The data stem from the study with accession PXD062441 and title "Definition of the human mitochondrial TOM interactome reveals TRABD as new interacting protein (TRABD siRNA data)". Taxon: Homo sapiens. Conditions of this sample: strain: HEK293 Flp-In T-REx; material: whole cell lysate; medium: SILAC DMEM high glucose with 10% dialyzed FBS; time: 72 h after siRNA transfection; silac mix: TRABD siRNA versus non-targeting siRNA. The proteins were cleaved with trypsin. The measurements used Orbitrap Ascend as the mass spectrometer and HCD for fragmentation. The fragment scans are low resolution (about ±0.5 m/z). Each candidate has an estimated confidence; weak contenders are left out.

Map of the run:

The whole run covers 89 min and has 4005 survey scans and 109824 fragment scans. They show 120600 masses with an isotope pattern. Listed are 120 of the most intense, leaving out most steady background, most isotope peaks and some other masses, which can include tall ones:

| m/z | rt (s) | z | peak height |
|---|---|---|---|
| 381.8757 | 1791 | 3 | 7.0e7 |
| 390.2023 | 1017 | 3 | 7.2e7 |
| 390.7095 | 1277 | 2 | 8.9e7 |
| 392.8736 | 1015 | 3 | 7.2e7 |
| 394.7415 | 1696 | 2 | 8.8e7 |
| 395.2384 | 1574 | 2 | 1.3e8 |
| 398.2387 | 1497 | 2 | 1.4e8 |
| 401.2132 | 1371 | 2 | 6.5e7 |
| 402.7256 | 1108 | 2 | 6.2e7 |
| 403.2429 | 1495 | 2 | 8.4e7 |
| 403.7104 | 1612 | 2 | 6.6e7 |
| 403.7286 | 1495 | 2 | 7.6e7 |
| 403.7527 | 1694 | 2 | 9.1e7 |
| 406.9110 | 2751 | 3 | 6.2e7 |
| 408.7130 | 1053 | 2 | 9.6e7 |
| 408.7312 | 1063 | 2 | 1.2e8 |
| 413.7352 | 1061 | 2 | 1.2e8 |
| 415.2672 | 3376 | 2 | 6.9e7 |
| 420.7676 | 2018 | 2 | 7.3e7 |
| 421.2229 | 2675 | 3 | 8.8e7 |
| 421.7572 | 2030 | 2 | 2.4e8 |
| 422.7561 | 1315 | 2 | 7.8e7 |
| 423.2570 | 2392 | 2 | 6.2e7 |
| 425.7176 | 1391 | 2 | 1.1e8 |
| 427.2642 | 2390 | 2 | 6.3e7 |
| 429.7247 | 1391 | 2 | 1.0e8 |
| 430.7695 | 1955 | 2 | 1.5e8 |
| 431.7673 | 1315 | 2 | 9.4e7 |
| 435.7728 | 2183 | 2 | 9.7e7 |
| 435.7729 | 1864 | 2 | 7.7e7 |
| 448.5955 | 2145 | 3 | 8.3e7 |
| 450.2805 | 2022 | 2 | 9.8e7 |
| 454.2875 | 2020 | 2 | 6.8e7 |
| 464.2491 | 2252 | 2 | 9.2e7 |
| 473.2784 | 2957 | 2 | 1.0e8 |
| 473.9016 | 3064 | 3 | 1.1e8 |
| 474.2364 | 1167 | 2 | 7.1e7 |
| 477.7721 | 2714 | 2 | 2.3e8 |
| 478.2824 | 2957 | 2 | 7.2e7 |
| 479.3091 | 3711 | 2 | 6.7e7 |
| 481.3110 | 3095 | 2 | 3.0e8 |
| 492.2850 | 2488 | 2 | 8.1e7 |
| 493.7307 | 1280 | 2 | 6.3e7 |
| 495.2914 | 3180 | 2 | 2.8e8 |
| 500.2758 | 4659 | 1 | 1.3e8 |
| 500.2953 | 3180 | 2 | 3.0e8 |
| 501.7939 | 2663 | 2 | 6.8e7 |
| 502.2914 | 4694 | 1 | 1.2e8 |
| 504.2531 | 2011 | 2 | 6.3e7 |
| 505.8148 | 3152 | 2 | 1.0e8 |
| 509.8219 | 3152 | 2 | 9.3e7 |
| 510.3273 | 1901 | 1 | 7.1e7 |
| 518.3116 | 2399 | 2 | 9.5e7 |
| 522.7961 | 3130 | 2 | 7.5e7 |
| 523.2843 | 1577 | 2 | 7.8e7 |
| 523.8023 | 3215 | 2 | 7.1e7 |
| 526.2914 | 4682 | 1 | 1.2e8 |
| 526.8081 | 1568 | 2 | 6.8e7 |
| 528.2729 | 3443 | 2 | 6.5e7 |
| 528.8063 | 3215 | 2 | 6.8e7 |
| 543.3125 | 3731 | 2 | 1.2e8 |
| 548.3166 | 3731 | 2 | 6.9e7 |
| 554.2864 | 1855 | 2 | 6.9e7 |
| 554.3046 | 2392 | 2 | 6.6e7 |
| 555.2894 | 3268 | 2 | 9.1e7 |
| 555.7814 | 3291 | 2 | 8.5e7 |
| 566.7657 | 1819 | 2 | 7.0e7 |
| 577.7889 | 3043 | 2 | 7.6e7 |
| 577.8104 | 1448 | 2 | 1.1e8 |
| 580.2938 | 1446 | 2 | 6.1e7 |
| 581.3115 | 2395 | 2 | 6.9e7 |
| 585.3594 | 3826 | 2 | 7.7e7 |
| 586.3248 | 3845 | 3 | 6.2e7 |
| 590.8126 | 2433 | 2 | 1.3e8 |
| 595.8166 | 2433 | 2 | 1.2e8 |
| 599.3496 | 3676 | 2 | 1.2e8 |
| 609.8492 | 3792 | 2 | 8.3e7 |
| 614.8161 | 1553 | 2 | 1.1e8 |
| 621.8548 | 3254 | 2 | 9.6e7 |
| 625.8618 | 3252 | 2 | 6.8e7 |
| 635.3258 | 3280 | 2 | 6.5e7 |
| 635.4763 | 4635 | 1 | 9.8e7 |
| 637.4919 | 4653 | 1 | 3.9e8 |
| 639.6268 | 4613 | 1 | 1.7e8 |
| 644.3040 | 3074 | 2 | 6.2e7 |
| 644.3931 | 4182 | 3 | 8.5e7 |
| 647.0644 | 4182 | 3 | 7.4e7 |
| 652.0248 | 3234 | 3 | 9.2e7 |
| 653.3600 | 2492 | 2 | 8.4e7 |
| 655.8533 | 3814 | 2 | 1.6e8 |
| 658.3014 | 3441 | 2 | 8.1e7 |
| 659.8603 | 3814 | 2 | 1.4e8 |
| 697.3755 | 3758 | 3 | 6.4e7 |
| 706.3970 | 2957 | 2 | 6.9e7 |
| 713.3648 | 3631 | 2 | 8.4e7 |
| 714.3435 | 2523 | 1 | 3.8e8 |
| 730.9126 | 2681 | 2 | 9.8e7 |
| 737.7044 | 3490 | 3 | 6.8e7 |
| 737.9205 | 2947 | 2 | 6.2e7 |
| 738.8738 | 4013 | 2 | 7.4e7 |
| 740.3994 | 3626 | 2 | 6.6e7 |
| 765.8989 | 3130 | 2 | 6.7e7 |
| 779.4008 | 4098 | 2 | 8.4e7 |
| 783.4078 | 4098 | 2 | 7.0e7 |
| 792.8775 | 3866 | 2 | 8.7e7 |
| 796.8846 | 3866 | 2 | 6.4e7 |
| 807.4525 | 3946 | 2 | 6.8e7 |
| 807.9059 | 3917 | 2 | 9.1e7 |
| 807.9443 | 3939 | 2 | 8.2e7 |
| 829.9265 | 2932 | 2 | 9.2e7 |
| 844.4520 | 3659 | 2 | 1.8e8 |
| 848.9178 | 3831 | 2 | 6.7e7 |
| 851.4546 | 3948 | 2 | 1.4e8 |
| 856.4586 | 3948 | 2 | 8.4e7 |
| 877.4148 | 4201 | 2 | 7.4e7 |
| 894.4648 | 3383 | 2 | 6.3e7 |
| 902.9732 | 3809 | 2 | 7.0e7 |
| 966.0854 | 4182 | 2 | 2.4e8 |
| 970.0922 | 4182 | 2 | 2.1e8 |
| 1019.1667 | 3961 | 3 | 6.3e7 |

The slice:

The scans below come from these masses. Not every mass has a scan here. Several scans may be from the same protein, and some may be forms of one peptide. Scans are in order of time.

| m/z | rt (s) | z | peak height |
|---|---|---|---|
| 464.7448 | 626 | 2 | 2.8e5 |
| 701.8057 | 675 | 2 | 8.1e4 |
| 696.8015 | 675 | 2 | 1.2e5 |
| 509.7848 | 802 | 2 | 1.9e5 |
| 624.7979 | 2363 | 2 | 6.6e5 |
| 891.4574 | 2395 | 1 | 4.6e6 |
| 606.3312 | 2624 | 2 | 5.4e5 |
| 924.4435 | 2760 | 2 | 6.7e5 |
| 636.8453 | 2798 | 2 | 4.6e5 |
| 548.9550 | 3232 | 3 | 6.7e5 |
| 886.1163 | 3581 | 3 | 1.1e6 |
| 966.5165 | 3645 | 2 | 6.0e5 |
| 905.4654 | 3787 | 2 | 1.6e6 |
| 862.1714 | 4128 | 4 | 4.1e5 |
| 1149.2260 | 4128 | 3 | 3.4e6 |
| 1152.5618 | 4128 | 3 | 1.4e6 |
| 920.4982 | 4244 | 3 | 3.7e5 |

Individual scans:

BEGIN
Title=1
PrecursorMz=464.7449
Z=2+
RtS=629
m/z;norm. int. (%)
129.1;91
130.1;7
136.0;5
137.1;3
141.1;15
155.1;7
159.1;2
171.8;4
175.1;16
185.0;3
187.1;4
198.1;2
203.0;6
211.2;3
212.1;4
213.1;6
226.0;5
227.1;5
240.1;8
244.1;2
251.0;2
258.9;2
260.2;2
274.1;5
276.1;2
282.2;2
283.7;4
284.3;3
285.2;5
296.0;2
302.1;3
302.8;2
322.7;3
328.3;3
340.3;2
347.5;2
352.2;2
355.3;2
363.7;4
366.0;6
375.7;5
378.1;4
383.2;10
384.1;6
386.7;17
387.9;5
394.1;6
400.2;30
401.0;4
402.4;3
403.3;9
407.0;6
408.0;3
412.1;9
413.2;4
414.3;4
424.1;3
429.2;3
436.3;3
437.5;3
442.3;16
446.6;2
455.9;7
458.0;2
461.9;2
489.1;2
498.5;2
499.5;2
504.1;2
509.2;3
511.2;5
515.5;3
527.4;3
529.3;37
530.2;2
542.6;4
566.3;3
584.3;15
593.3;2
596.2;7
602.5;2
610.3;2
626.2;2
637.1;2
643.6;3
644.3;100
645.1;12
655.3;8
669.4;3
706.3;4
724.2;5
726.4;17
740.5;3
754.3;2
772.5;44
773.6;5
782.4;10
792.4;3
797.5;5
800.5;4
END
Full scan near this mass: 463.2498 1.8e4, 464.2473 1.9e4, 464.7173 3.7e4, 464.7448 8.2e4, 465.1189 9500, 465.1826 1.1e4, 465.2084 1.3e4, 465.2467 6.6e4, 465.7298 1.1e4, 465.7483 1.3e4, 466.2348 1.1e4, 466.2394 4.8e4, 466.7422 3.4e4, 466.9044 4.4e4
Fragment assignments:
y1	175.1
y4	529.3
y5	644.3
y6	772.5
y6^2	386.7
a1	129.1
a6	726.4
y3-17 or b3-17	383.2
y3 or b3	400.2
y4+i	530.2
y5+i	645.1
y6+i	773.6
Peptide: [+57.0215]-VKDEPQR
P(correct): 90%
From: Non-histone chromosomal protein HMG-17 (HMGN2, P05204) (or a close relative)

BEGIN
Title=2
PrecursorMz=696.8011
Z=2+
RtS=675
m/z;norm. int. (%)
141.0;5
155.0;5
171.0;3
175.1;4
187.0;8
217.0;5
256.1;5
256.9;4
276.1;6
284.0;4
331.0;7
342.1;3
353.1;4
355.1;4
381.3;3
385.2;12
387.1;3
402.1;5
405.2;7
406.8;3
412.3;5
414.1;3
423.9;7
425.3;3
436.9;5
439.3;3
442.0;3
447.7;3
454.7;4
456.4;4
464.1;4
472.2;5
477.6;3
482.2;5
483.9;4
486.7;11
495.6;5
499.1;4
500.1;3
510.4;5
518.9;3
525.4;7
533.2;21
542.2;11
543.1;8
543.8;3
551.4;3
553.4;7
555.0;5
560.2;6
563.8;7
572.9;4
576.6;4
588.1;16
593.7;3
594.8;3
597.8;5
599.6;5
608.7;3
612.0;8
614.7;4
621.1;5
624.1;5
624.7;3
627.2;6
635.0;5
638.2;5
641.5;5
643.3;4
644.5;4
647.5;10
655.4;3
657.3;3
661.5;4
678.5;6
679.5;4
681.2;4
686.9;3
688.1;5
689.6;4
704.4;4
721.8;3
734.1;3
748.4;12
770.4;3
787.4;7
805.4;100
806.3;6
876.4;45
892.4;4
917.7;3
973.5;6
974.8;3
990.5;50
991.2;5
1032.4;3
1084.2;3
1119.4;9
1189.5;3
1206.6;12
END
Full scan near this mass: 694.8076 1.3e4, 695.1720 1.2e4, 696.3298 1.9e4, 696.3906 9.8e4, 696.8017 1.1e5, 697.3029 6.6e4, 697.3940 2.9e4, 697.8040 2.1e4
Fragment assignments:
y1	175.1
y2	276.1
y3	405.2
y4	533.2
y5	647.5
y6	748.4
y7	805.4
y8	876.4
y9	990.5
y10	1119.4
y11	1206.6
b2	187.0
b6	588.1
y7-18	787.4
y9-17	973.5
y9-18^2	486.7
b3-18	256.1
b4-18	385.2
b7-18	627.2
y7+i	806.3
Peptide: GESENAGTNQETR
P(correct): 99%
From: Serine/arginine-rich splicing factor 4 (SRSF4, Q08170)

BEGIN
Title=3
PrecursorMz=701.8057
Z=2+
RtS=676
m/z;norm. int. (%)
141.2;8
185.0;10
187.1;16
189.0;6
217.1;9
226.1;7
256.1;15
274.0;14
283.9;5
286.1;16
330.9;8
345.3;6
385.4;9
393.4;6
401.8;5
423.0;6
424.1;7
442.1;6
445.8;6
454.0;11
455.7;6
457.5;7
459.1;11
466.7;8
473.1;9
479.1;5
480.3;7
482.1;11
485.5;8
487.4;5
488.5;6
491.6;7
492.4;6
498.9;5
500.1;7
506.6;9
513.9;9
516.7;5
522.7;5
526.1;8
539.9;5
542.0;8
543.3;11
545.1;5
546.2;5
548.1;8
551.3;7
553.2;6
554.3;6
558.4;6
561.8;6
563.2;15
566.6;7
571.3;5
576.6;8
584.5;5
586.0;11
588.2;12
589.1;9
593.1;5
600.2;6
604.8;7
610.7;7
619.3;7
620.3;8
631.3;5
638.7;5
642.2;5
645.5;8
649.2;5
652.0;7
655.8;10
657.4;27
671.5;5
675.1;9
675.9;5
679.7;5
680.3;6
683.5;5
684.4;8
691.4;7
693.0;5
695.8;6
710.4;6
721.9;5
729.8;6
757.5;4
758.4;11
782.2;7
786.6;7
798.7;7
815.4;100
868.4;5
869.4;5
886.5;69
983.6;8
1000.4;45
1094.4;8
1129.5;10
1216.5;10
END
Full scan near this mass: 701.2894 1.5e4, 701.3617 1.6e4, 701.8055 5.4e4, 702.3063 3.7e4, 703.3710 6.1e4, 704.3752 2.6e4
Against scan 2, the neutral mass is about 10.01 Da heavier. The peaks in common include that scan's b2 and b6. Shifted by that mass: scan 2's y1 to 185.0, y2 to 286.1, y4 to 543.3, y5 to 657.4, y6 to 758.4.
Fragment assignments:
y1	185.0
y2	286.1
y4	543.3
y5	657.4
y6	758.4
y7	815.4
y8	886.5
y9	1000.4
y10	1129.5
y11	1216.5
b2	187.1
b3	274.0
b6	588.2
y8-18	868.4
y8-17	869.4
b3-18	256.1
b5-17	500.1
Peptide: GESENAGTNQETR[+10.0083]
P(correct): 99%
From: Serine/arginine-rich splicing factor 4 (SRSF4, Q08170)

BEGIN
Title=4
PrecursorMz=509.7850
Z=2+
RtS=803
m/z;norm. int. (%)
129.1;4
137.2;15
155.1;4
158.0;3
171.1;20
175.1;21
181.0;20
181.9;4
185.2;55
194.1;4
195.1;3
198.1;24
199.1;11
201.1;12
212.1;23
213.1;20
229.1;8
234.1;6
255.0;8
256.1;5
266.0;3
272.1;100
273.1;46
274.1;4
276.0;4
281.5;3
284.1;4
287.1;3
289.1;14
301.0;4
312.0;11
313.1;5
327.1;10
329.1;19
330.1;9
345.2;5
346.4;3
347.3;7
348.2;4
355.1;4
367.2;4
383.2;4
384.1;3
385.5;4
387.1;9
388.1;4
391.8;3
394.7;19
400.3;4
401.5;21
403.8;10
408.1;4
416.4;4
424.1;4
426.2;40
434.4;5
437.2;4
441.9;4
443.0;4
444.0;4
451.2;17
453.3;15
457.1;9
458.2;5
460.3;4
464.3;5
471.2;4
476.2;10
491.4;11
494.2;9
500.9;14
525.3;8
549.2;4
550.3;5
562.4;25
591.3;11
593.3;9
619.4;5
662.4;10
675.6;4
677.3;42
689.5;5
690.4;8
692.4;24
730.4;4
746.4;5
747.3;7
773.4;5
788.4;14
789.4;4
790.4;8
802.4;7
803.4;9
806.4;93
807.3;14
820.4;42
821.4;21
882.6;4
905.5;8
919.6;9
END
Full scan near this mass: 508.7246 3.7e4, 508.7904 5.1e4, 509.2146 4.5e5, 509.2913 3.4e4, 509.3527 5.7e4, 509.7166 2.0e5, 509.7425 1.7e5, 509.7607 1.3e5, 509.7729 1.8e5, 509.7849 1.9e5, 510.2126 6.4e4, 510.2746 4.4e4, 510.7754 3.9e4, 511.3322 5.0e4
Fragment assignments:
y2	272.1
y3	329.1
y4	426.2
y5	562.4
y6	677.3
y7	806.4
y7^2	403.8
y8	905.5
y8^2	453.3
b2	213.1
b4	457.1
b5	593.3
b6	690.4
b7	747.3
y4-18	408.1
y7-18	788.4
b7-17	730.4
a6	662.4
a2 or y1	185.2
parent-18^2	500.9
y7+i	807.3
Peptide: LVEDK[+8.0142]PGSR[+10.0083]
P(correct): 99%
From: Serine/arginine-rich splicing factor 4 (SRSF4, Q08170)

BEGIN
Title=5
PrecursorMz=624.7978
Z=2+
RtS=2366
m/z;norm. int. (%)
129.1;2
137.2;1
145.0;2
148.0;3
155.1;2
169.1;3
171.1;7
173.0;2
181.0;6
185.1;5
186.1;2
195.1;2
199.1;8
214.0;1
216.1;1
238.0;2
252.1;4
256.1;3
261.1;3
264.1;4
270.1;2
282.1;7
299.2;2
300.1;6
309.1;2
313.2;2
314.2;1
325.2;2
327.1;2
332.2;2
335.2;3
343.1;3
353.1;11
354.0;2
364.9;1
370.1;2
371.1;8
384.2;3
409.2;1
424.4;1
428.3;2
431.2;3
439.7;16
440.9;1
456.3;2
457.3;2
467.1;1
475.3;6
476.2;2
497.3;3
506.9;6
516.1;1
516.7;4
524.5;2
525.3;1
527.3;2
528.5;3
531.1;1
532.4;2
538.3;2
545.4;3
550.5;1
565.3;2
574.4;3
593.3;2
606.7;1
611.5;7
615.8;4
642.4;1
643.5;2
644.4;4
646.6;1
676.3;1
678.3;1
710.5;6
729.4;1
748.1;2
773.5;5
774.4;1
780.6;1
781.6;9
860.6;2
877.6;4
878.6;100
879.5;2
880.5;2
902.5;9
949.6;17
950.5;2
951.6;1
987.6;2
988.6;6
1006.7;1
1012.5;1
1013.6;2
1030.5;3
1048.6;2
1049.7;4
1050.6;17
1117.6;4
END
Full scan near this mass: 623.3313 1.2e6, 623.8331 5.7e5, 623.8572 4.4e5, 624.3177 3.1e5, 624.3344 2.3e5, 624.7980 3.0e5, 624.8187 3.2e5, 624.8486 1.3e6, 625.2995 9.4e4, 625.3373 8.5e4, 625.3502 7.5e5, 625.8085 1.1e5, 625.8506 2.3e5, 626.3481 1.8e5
Fragment assignments:
y1	185.1
y2	332.2
y3	431.2
y4	545.4
y5	644.4
y6	773.5
y7	902.5
y8	1030.5
y9	1117.6
y4-18	527.3
y6+i	774.4
Peptide: MSQEEVNVFR[+10.0083]
P(correct): 90%
From: Probable ATP-dependent RNA helicase DDX46 (DDX46, Q7L014)

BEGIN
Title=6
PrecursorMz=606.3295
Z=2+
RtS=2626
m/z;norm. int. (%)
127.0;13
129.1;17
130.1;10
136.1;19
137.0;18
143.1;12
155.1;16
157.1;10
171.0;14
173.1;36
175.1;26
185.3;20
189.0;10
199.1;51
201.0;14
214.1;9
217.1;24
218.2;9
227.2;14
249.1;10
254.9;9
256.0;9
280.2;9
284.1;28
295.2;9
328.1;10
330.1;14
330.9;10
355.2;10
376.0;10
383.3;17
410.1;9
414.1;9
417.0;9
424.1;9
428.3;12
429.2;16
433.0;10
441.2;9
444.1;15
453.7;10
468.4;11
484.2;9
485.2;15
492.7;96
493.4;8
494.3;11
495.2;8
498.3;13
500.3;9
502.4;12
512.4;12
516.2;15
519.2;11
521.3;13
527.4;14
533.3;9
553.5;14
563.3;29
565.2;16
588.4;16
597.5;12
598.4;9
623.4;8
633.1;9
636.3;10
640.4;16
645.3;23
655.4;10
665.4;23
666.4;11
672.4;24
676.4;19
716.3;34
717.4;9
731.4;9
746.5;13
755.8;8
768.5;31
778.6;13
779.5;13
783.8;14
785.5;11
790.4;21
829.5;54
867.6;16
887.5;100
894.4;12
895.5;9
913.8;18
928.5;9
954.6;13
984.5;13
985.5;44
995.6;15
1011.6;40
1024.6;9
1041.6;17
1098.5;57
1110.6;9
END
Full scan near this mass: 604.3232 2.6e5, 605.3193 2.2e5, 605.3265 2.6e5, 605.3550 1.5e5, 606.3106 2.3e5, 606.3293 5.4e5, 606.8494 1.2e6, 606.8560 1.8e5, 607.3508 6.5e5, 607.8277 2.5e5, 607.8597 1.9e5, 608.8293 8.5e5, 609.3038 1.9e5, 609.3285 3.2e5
Fragment assignments:
y1	155.1
y4	429.2
y5	516.2
y6	645.3
y7	716.3
y8	829.5
y9	928.5
y10	985.5
y11	1098.5
b2	227.2
b3	284.1
b4	383.3
a2	199.1
a4	355.2
a5	468.4
parent-18^2	597.5
y7+i	717.4
Peptide: LLGVLAESC[+57.0215]GGK[+8.0142]
P(correct): 99%
From: Threonine--tRNA ligase, mitochondrial (TARS2, Q9BW92)

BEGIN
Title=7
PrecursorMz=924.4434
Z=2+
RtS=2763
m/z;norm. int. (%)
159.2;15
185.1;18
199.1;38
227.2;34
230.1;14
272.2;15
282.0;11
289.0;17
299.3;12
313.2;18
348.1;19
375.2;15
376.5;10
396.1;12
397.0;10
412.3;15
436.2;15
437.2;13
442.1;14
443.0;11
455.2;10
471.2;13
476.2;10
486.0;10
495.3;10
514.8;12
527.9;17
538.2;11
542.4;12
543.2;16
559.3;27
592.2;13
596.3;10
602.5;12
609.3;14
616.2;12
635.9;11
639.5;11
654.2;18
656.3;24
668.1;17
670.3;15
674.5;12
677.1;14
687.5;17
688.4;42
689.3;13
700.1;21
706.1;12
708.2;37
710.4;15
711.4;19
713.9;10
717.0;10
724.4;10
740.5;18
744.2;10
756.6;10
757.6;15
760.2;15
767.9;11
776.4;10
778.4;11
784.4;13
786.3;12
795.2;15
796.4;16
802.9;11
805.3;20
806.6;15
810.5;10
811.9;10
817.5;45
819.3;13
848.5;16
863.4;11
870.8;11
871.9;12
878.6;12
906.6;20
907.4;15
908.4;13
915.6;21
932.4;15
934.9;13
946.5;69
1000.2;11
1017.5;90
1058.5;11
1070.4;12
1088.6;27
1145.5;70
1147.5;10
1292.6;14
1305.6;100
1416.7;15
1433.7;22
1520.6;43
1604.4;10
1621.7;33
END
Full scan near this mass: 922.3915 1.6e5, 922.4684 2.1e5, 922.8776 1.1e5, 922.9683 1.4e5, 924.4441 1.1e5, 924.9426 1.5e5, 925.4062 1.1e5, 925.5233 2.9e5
Fragment assignments:
y1	185.1
y2	313.2
y3	412.3
y4	559.3
y5	688.4
y6	817.5
y7	946.5
y8	1017.5
y9	1088.6
y10	1145.5
y11	1305.6
y12	1433.7
y13	1520.6
y14	1621.7
b2	227.2
b5	543.2
a2	199.1
parent-18^2	915.6
y5+i	689.3
Peptide: LLTSQC[+57.0215]GAAEEEFVQR[+10.0083]
P(correct): 99%
From: Small ribosomal subunit protein uS9m (MRPS9, P82933)

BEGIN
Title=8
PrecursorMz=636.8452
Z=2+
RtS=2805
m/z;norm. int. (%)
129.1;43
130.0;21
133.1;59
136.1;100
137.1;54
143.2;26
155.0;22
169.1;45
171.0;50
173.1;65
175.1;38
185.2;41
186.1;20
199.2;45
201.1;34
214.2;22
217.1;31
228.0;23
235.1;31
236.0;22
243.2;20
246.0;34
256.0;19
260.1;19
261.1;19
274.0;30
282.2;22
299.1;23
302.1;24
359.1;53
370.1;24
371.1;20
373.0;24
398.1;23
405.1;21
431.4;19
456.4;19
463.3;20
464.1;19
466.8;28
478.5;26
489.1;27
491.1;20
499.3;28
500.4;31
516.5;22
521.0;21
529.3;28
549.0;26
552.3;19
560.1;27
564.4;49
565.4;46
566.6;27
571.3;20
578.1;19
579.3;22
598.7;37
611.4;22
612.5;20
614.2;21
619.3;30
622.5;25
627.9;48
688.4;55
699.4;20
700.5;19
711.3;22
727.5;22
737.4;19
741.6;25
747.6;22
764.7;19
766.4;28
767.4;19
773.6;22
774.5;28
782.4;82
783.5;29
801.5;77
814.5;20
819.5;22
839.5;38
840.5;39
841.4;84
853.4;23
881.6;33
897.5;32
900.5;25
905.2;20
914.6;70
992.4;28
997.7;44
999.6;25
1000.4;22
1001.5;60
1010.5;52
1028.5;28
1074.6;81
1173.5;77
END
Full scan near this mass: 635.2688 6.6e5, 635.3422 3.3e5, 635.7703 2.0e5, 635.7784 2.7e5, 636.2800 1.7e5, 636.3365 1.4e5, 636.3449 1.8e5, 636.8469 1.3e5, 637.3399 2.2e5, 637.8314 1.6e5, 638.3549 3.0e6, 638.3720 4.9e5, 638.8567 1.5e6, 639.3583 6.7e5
Fragment assignments:
y2	302.1
y6	688.4
y7	801.5
y8	914.6
y9	1074.6
y10	1173.5
b2	199.2
b3	359.1
a2	171.0
parent-18^2	627.9
Peptide: VVC[+57.0215]LIQNGSFK[+8.0142]
P(correct): 99%
From: Signal recognition particle subunit SRP72 (SRP72, O76094)

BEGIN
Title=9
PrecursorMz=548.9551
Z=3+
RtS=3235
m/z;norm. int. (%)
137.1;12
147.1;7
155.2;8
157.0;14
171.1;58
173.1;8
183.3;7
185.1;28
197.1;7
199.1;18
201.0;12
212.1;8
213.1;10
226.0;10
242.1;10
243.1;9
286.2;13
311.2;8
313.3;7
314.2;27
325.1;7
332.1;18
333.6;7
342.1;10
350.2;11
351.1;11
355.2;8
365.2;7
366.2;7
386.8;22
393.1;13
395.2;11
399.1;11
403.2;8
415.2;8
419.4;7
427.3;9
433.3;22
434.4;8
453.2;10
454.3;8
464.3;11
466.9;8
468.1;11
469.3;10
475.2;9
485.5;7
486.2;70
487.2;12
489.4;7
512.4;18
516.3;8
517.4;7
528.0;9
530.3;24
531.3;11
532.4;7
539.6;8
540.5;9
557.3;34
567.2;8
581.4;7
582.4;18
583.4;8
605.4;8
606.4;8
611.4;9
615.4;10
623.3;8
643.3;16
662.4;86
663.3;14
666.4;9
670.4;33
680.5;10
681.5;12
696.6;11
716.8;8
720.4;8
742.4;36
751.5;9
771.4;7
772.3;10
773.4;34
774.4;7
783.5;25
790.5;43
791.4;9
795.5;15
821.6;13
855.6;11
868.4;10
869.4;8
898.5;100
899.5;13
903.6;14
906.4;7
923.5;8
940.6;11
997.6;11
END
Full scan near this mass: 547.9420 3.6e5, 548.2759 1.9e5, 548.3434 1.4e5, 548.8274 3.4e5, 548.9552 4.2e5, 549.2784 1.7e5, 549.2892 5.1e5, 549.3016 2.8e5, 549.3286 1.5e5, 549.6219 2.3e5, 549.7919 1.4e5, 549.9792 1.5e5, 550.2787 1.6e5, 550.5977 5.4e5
Fragment assignments:
y1	185.1
y2	286.2
y3	433.3
y5	605.4
y6	662.4
y7	790.5
y8	903.6
y13^2	773.4
b4	464.3
b5	611.4
b6	742.4
b7	855.6
b12^2	680.5
y3-18	415.2
y4-18	530.3
b7-18^2	419.4
b10-18^2	540.5
y3+i	434.4
y6+i	663.3
y7+i	791.4
Peptide: VIK[+8.0142]DFMIQGGDFTR[+10.0083]
P(correct): 99%
From: Peptidyl-prolyl cis-trans isomerase B (PPIB, P23284)

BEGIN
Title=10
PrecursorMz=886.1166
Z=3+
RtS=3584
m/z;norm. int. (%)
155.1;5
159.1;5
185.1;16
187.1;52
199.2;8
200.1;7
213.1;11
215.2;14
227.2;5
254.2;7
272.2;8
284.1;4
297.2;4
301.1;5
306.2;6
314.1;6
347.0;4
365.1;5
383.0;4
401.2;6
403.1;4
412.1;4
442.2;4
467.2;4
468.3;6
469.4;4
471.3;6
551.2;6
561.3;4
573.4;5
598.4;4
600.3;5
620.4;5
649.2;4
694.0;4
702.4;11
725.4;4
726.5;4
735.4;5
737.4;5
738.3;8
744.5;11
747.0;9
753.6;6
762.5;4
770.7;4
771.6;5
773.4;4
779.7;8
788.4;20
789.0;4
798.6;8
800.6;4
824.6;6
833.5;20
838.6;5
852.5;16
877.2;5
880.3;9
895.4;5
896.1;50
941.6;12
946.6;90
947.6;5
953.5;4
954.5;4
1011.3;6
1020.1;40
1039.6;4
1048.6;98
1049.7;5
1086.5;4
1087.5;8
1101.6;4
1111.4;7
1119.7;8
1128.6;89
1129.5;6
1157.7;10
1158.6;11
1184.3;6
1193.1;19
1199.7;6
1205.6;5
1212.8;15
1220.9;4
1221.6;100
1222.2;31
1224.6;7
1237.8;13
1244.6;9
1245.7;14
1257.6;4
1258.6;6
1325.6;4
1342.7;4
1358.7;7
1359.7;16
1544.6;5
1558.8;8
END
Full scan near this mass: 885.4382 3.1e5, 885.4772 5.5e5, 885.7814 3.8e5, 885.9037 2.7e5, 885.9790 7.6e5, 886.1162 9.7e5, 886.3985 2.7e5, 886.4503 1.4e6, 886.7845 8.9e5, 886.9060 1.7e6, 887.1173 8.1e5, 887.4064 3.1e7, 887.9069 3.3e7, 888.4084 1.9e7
Fragment assignments:
y1	185.1
y3	403.1
y5	573.4
y7	773.4
y9	941.6
y12	1237.8
y13^2	702.4
y15^2	788.4
y17^2	896.1
y18^2	946.6
y19^2	1020.1
y20^2	1048.6
y21^2	1128.6
y22^2	1193.1
y23^2	1221.6
b2	215.2
b3	272.2
b4	401.2
b5	561.3
b9	953.5
y15-17	1558.8
y23-18^2	1212.8
b3-18	254.2
b6-18	600.3
a2	187.1
y16^2 or y24^3	852.5
parent-18^3	880.3
Peptide: TLGEC[+57.0215]GFTSQTAR[+10.0083]PQAPATVGLAFR[+10.0083]
P(correct): 99%
From: Elongin-B (ELOB, Q15370)

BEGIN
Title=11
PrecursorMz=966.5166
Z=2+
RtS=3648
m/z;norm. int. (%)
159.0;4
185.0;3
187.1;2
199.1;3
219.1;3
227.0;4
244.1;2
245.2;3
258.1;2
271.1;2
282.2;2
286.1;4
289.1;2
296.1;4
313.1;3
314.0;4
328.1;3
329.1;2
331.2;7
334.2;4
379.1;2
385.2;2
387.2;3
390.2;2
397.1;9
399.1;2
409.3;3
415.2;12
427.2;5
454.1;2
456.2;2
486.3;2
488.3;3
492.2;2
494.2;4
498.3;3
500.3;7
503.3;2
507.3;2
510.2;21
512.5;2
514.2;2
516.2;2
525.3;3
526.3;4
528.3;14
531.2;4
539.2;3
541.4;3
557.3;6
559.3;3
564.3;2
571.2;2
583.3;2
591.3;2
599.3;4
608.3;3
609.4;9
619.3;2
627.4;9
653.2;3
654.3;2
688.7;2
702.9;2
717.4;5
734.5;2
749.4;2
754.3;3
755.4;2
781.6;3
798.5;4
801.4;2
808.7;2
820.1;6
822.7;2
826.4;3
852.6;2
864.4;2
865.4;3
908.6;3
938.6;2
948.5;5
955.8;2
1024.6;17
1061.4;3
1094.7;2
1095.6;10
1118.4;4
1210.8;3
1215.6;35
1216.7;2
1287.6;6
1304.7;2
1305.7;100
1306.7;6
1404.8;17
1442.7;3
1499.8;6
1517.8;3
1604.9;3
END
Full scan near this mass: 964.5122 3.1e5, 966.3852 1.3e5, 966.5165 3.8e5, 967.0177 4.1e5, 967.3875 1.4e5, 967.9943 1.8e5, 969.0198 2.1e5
Fragment assignments:
y5	557.3
y7	798.5
y9	1024.6
y10	1095.6
y12	1305.7
y13	1404.8
y13^2	702.9
y14	1517.8
y15	1604.9
b2	199.1
b4	415.2
b5	528.3
b6	627.4
b9	908.6
y12-18	1287.6
y14-18	1499.8
b4-18	397.1
b5-18	510.2
b6-18	609.4
a4	387.2
a5	500.3
a6	599.3
y12+i	1306.7
Peptide: TPESIVPIAPELQPSTSR[+10.0083]
P(correct): 99%
From: Mediator of DNA damage checkpoint protein 1 (MDC1, Q14676)

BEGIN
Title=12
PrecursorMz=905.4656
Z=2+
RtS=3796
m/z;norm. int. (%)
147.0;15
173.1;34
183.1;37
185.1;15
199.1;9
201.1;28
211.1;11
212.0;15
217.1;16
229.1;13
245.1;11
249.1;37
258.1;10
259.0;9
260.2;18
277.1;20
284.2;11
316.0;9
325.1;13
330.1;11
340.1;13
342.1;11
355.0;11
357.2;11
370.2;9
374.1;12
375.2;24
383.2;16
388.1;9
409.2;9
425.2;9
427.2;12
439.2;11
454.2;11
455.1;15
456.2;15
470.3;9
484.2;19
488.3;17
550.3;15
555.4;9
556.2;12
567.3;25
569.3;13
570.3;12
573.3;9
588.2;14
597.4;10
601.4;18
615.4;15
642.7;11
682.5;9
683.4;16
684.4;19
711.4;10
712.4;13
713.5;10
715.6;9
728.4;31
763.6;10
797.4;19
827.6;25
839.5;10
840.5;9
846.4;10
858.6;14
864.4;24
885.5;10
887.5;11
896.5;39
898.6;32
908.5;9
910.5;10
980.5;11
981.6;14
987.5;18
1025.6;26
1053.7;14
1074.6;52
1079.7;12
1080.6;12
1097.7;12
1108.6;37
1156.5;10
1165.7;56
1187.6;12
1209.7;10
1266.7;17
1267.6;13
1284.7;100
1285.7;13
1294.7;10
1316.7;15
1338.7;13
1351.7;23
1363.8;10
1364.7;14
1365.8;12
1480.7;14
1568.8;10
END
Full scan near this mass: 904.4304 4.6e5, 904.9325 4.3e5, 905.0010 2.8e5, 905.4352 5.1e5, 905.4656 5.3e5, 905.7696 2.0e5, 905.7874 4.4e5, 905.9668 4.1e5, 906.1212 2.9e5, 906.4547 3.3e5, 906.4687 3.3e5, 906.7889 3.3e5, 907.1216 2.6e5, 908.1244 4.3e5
Fragment assignments:
y1	185.1
y3	383.2
y4	484.2
y5	615.4
y6	728.4
y7	827.6
y8	898.6
y10	1108.6
y11	1165.7
y12	1294.7
y13	1351.7
y14	1480.7
b2	201.1
b3	330.1
b2-18	183.1
b7-18	684.4
a2	173.1
a5	488.3
parent-18^2	896.5
Peptide: SLEEGEGPIAVIMTPTR[+10.0083]
P(correct): 99%
From: Probable ATP-dependent RNA helicase DDX46 (DDX46, Q7L014)

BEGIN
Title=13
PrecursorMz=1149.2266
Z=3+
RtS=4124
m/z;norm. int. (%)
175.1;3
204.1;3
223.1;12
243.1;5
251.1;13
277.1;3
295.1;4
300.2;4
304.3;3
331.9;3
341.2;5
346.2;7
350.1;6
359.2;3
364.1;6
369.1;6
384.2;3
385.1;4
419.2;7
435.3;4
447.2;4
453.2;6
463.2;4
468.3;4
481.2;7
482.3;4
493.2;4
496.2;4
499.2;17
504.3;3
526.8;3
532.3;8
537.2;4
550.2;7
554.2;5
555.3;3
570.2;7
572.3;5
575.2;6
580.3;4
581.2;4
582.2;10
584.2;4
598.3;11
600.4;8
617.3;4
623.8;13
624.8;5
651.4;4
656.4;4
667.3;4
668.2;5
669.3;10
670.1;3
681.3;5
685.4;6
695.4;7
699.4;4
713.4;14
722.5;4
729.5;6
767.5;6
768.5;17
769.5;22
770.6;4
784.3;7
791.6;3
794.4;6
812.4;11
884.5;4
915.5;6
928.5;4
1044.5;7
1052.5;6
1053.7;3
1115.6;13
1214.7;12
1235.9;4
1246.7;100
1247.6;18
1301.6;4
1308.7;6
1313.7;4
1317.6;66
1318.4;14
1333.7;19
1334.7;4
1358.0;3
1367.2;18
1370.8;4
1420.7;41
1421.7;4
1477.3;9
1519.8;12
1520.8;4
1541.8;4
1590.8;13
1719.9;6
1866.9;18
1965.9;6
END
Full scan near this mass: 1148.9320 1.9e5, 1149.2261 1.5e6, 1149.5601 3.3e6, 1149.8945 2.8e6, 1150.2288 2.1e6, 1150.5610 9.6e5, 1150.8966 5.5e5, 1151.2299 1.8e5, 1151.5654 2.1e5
Fragment assignments:
y1	175.1
y3	359.2
y4	496.2
y5	656.4
y6	769.5
y7	884.5
y9	1052.5
y9^2	526.8
y11	1246.7
y11^2	623.8
y12	1333.7
y13	1420.7
y14	1519.8
y15	1590.8
y16	1719.9
y17	1866.9
y25^2	1317.6
y26^2	1367.2
y28^2	1477.3
y29^2	1541.8
b2	251.1
b3	364.1
b4	493.2
b5	550.2
b6	713.4
b7	812.4
b9^2	499.2
b11^2	598.3
b17^2	928.5
b3-18	346.2
b5-18	532.3
b6-18	695.4
b7-18	794.4
a2	223.1
a6	685.4
y6+i	770.6
y9+i	1053.7
y11+i	1247.6
y12+i	1334.7
y13+i	1421.7
y14+i	1520.8
Peptide: SYIEGYVPSQADVAVFEAVSSPPPADLC[+57.0215]HALR
P(correct): 99%
From: Elongation factor 1-beta (EEF1B2, P24534)

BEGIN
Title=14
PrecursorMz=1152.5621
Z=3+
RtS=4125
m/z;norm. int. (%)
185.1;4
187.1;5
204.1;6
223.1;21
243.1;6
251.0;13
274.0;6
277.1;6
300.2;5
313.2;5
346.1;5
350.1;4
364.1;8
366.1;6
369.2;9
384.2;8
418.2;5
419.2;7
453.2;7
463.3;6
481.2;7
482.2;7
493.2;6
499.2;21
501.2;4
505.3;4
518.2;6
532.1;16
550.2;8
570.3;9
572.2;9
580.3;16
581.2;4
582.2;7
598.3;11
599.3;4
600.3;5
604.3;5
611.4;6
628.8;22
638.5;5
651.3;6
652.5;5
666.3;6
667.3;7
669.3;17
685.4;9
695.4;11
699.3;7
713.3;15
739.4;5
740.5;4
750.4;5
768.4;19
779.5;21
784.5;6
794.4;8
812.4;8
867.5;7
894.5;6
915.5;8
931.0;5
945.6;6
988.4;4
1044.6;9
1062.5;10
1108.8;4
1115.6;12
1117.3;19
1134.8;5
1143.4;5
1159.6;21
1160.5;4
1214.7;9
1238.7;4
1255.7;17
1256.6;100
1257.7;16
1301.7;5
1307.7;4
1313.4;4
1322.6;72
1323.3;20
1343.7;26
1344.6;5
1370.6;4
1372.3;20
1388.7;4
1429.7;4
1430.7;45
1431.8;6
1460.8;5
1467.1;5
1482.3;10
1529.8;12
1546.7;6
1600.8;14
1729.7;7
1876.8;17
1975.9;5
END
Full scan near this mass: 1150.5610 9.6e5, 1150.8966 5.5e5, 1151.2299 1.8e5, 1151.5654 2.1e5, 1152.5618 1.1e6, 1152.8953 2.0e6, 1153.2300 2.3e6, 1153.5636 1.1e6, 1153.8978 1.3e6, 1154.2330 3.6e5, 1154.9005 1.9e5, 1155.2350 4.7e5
Compared with scan 13, the neutral mass is about 10.01 Da heavier. Shared peaks include that scan's b2, b3, b4, b5, b6, b7 and b11^2. Shifted by that mass: scan 13's y1 to 185.1, y3 to 369.2, y5 to 666.3, y6 to 779.5, y7 to 894.5.
Fragment assignments:
y1	185.1
y3	369.2
y5	666.3
y6	779.5
y7	894.5
y9	1062.5
y10	1159.6
y10^2	580.3
y11	1256.6
y11^2	628.8
y12	1343.7
y13	1430.7
y14	1529.8
y15	1600.8
y16	1729.7
y17	1876.8
y18	1975.9
y25^2	1322.6
y26^2	1372.3
y26^3	915.5
y28^2	1482.3
y29^2	1546.7
b2	251.0
b3	364.1
b4	493.2
b5	550.2
b6	713.3
b7	812.4
b11^2	598.3
y9-18	1044.6
y11-18	1238.7
b3-18	346.1
b6-18	695.4
b7-18	794.4
a2	223.1
a6	685.4
y9^2 or b5-18	532.1
y10+i	1160.5
y11+i	1257.7
y12+i	1344.6
y13+i	1431.8
Peptide: SYIEGYVPSQADVAVFEAVSSPPPADLC[+57.0215]HALR[+10.0083]
P(correct): 99%
From: Elongation factor 1-beta (EEF1B2, P24534)

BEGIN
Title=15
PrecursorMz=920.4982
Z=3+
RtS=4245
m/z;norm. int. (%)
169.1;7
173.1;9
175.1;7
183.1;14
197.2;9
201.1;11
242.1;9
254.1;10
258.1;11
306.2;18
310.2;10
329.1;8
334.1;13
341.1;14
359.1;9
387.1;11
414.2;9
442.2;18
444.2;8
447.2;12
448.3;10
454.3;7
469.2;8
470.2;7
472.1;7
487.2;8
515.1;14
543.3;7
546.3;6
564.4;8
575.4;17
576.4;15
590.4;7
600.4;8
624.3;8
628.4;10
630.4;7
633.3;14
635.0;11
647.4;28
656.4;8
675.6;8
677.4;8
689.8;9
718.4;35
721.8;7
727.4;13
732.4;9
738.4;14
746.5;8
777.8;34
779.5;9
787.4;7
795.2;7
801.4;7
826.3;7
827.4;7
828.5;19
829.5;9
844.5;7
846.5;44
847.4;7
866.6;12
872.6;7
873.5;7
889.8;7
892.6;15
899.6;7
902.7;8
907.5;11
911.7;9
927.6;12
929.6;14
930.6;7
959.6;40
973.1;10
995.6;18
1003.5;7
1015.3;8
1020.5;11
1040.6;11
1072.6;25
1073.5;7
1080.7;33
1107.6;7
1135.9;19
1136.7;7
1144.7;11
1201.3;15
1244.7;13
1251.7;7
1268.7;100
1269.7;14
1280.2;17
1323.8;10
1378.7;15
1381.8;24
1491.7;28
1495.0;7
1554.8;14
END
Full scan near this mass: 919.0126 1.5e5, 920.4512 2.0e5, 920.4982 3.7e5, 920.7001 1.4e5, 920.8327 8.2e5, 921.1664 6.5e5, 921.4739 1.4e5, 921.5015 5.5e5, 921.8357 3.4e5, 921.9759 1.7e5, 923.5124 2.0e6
Fragment assignments:
y1	175.1
y3	448.3
y5	647.4
y6	718.4
y7	846.5
y8	959.6
y9	1072.6
y11	1268.7
y11^2	635.0
y12	1381.8
y13	1495.0
y16^2	929.6
y17^2	973.1
y19^2	1080.7
y20^2	1144.7
y21^2	1201.3
y22^2	1244.7
y23^2	1280.2
y24^2	1323.8
b2	201.1
b4	359.1
b5	472.1
b6	600.4
b12^2	633.3
b13	1378.7
b13^2	689.8
b14	1491.7
b14^2	746.5
b16^2	844.5
y5-17	630.4
y7-18	828.5
y11-17	1251.7
b2-18	183.1
b3-18	254.1
b4-18	341.1
b5-18	454.3
b12-18^2	624.3
a2	173.1
a5	444.2
a8	787.4
y7-18+i	829.5
y7+i	847.4
y9+i	1073.5
y11+i	1269.7
Peptide: ISASLQSQSPEHLLPVLIQAAQLC[+57.0215]R
P(correct): 99%
From: Signal recognition particle subunit SRP72 (SRP72, O76094)

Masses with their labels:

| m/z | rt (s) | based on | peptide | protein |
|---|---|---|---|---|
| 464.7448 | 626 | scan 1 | [+57.0215]-VKDEPQR | HMGN2 (or a close relative) |
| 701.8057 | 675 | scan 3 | GESENAGTNQETR[+10.0083] | SRSF4 |
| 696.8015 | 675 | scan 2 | GESENAGTNQETR | SRSF4 |
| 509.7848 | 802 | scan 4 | LVEDK[+8.0142]PGSR[+10.0083] | SRSF4 |
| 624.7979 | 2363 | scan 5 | MSQEEVNVFR[+10.0083] | DDX46 |
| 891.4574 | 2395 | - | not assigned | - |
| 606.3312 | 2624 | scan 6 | LLGVLAESC[+57.0215]GGK[+8.0142] | TARS2 |
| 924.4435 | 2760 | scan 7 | LLTSQC[+57.0215]GAAEEEFVQR[+10.0083] | MRPS9 |
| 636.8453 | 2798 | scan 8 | VVC[+57.0215]LIQNGSFK[+8.0142] | SRP72 |
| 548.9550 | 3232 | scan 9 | VIK[+8.0142]DFMIQGGDFTR[+10.0083] | PPIB |
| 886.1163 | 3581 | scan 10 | TLGEC[+57.0215]GFTSQTAR[+10.0083]PQAPATVGLAFR[+10.0083] | ELOB |
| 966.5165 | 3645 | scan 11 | TPESIVPIAPELQPSTSR[+10.0083] | MDC1 |
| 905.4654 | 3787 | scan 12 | SLEEGEGPIAVIMTPTR[+10.0083] | DDX46 |
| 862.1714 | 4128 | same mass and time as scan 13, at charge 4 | SYIEGYVPSQADVAVFEAVSSPPPADLC[+57.0215]HALR | EEF1B2 |
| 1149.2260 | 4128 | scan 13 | SYIEGYVPSQADVAVFEAVSSPPPADLC[+57.0215]HALR | EEF1B2 |
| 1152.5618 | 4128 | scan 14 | SYIEGYVPSQADVAVFEAVSSPPPADLC[+57.0215]HALR[+10.0083] | EEF1B2 |
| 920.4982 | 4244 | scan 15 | ISASLQSQSPEHLLPVLIQAAQLC[+57.0215]R | SRP72 |

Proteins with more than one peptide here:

- Scans 2, 3 and 4: 2 peptides of Serine/arginine-rich splicing factor 4 (SRSF4, Q08170). These scans cover residues 172-180 and 429-441 of its 494 residues.
- Scans 5 and 12: 2 peptides of Probable ATP-dependent RNA helicase DDX46 (DDX46, Q7L014). These scans cover residues 345-354 and 439-455 of its 1031 residues.
- Scans 8 and 15: 2 peptides of Signal recognition particle subunit SRP72 (SRP72, O76094). These scans cover residues 52-62 and 326-350 of its 671 residues.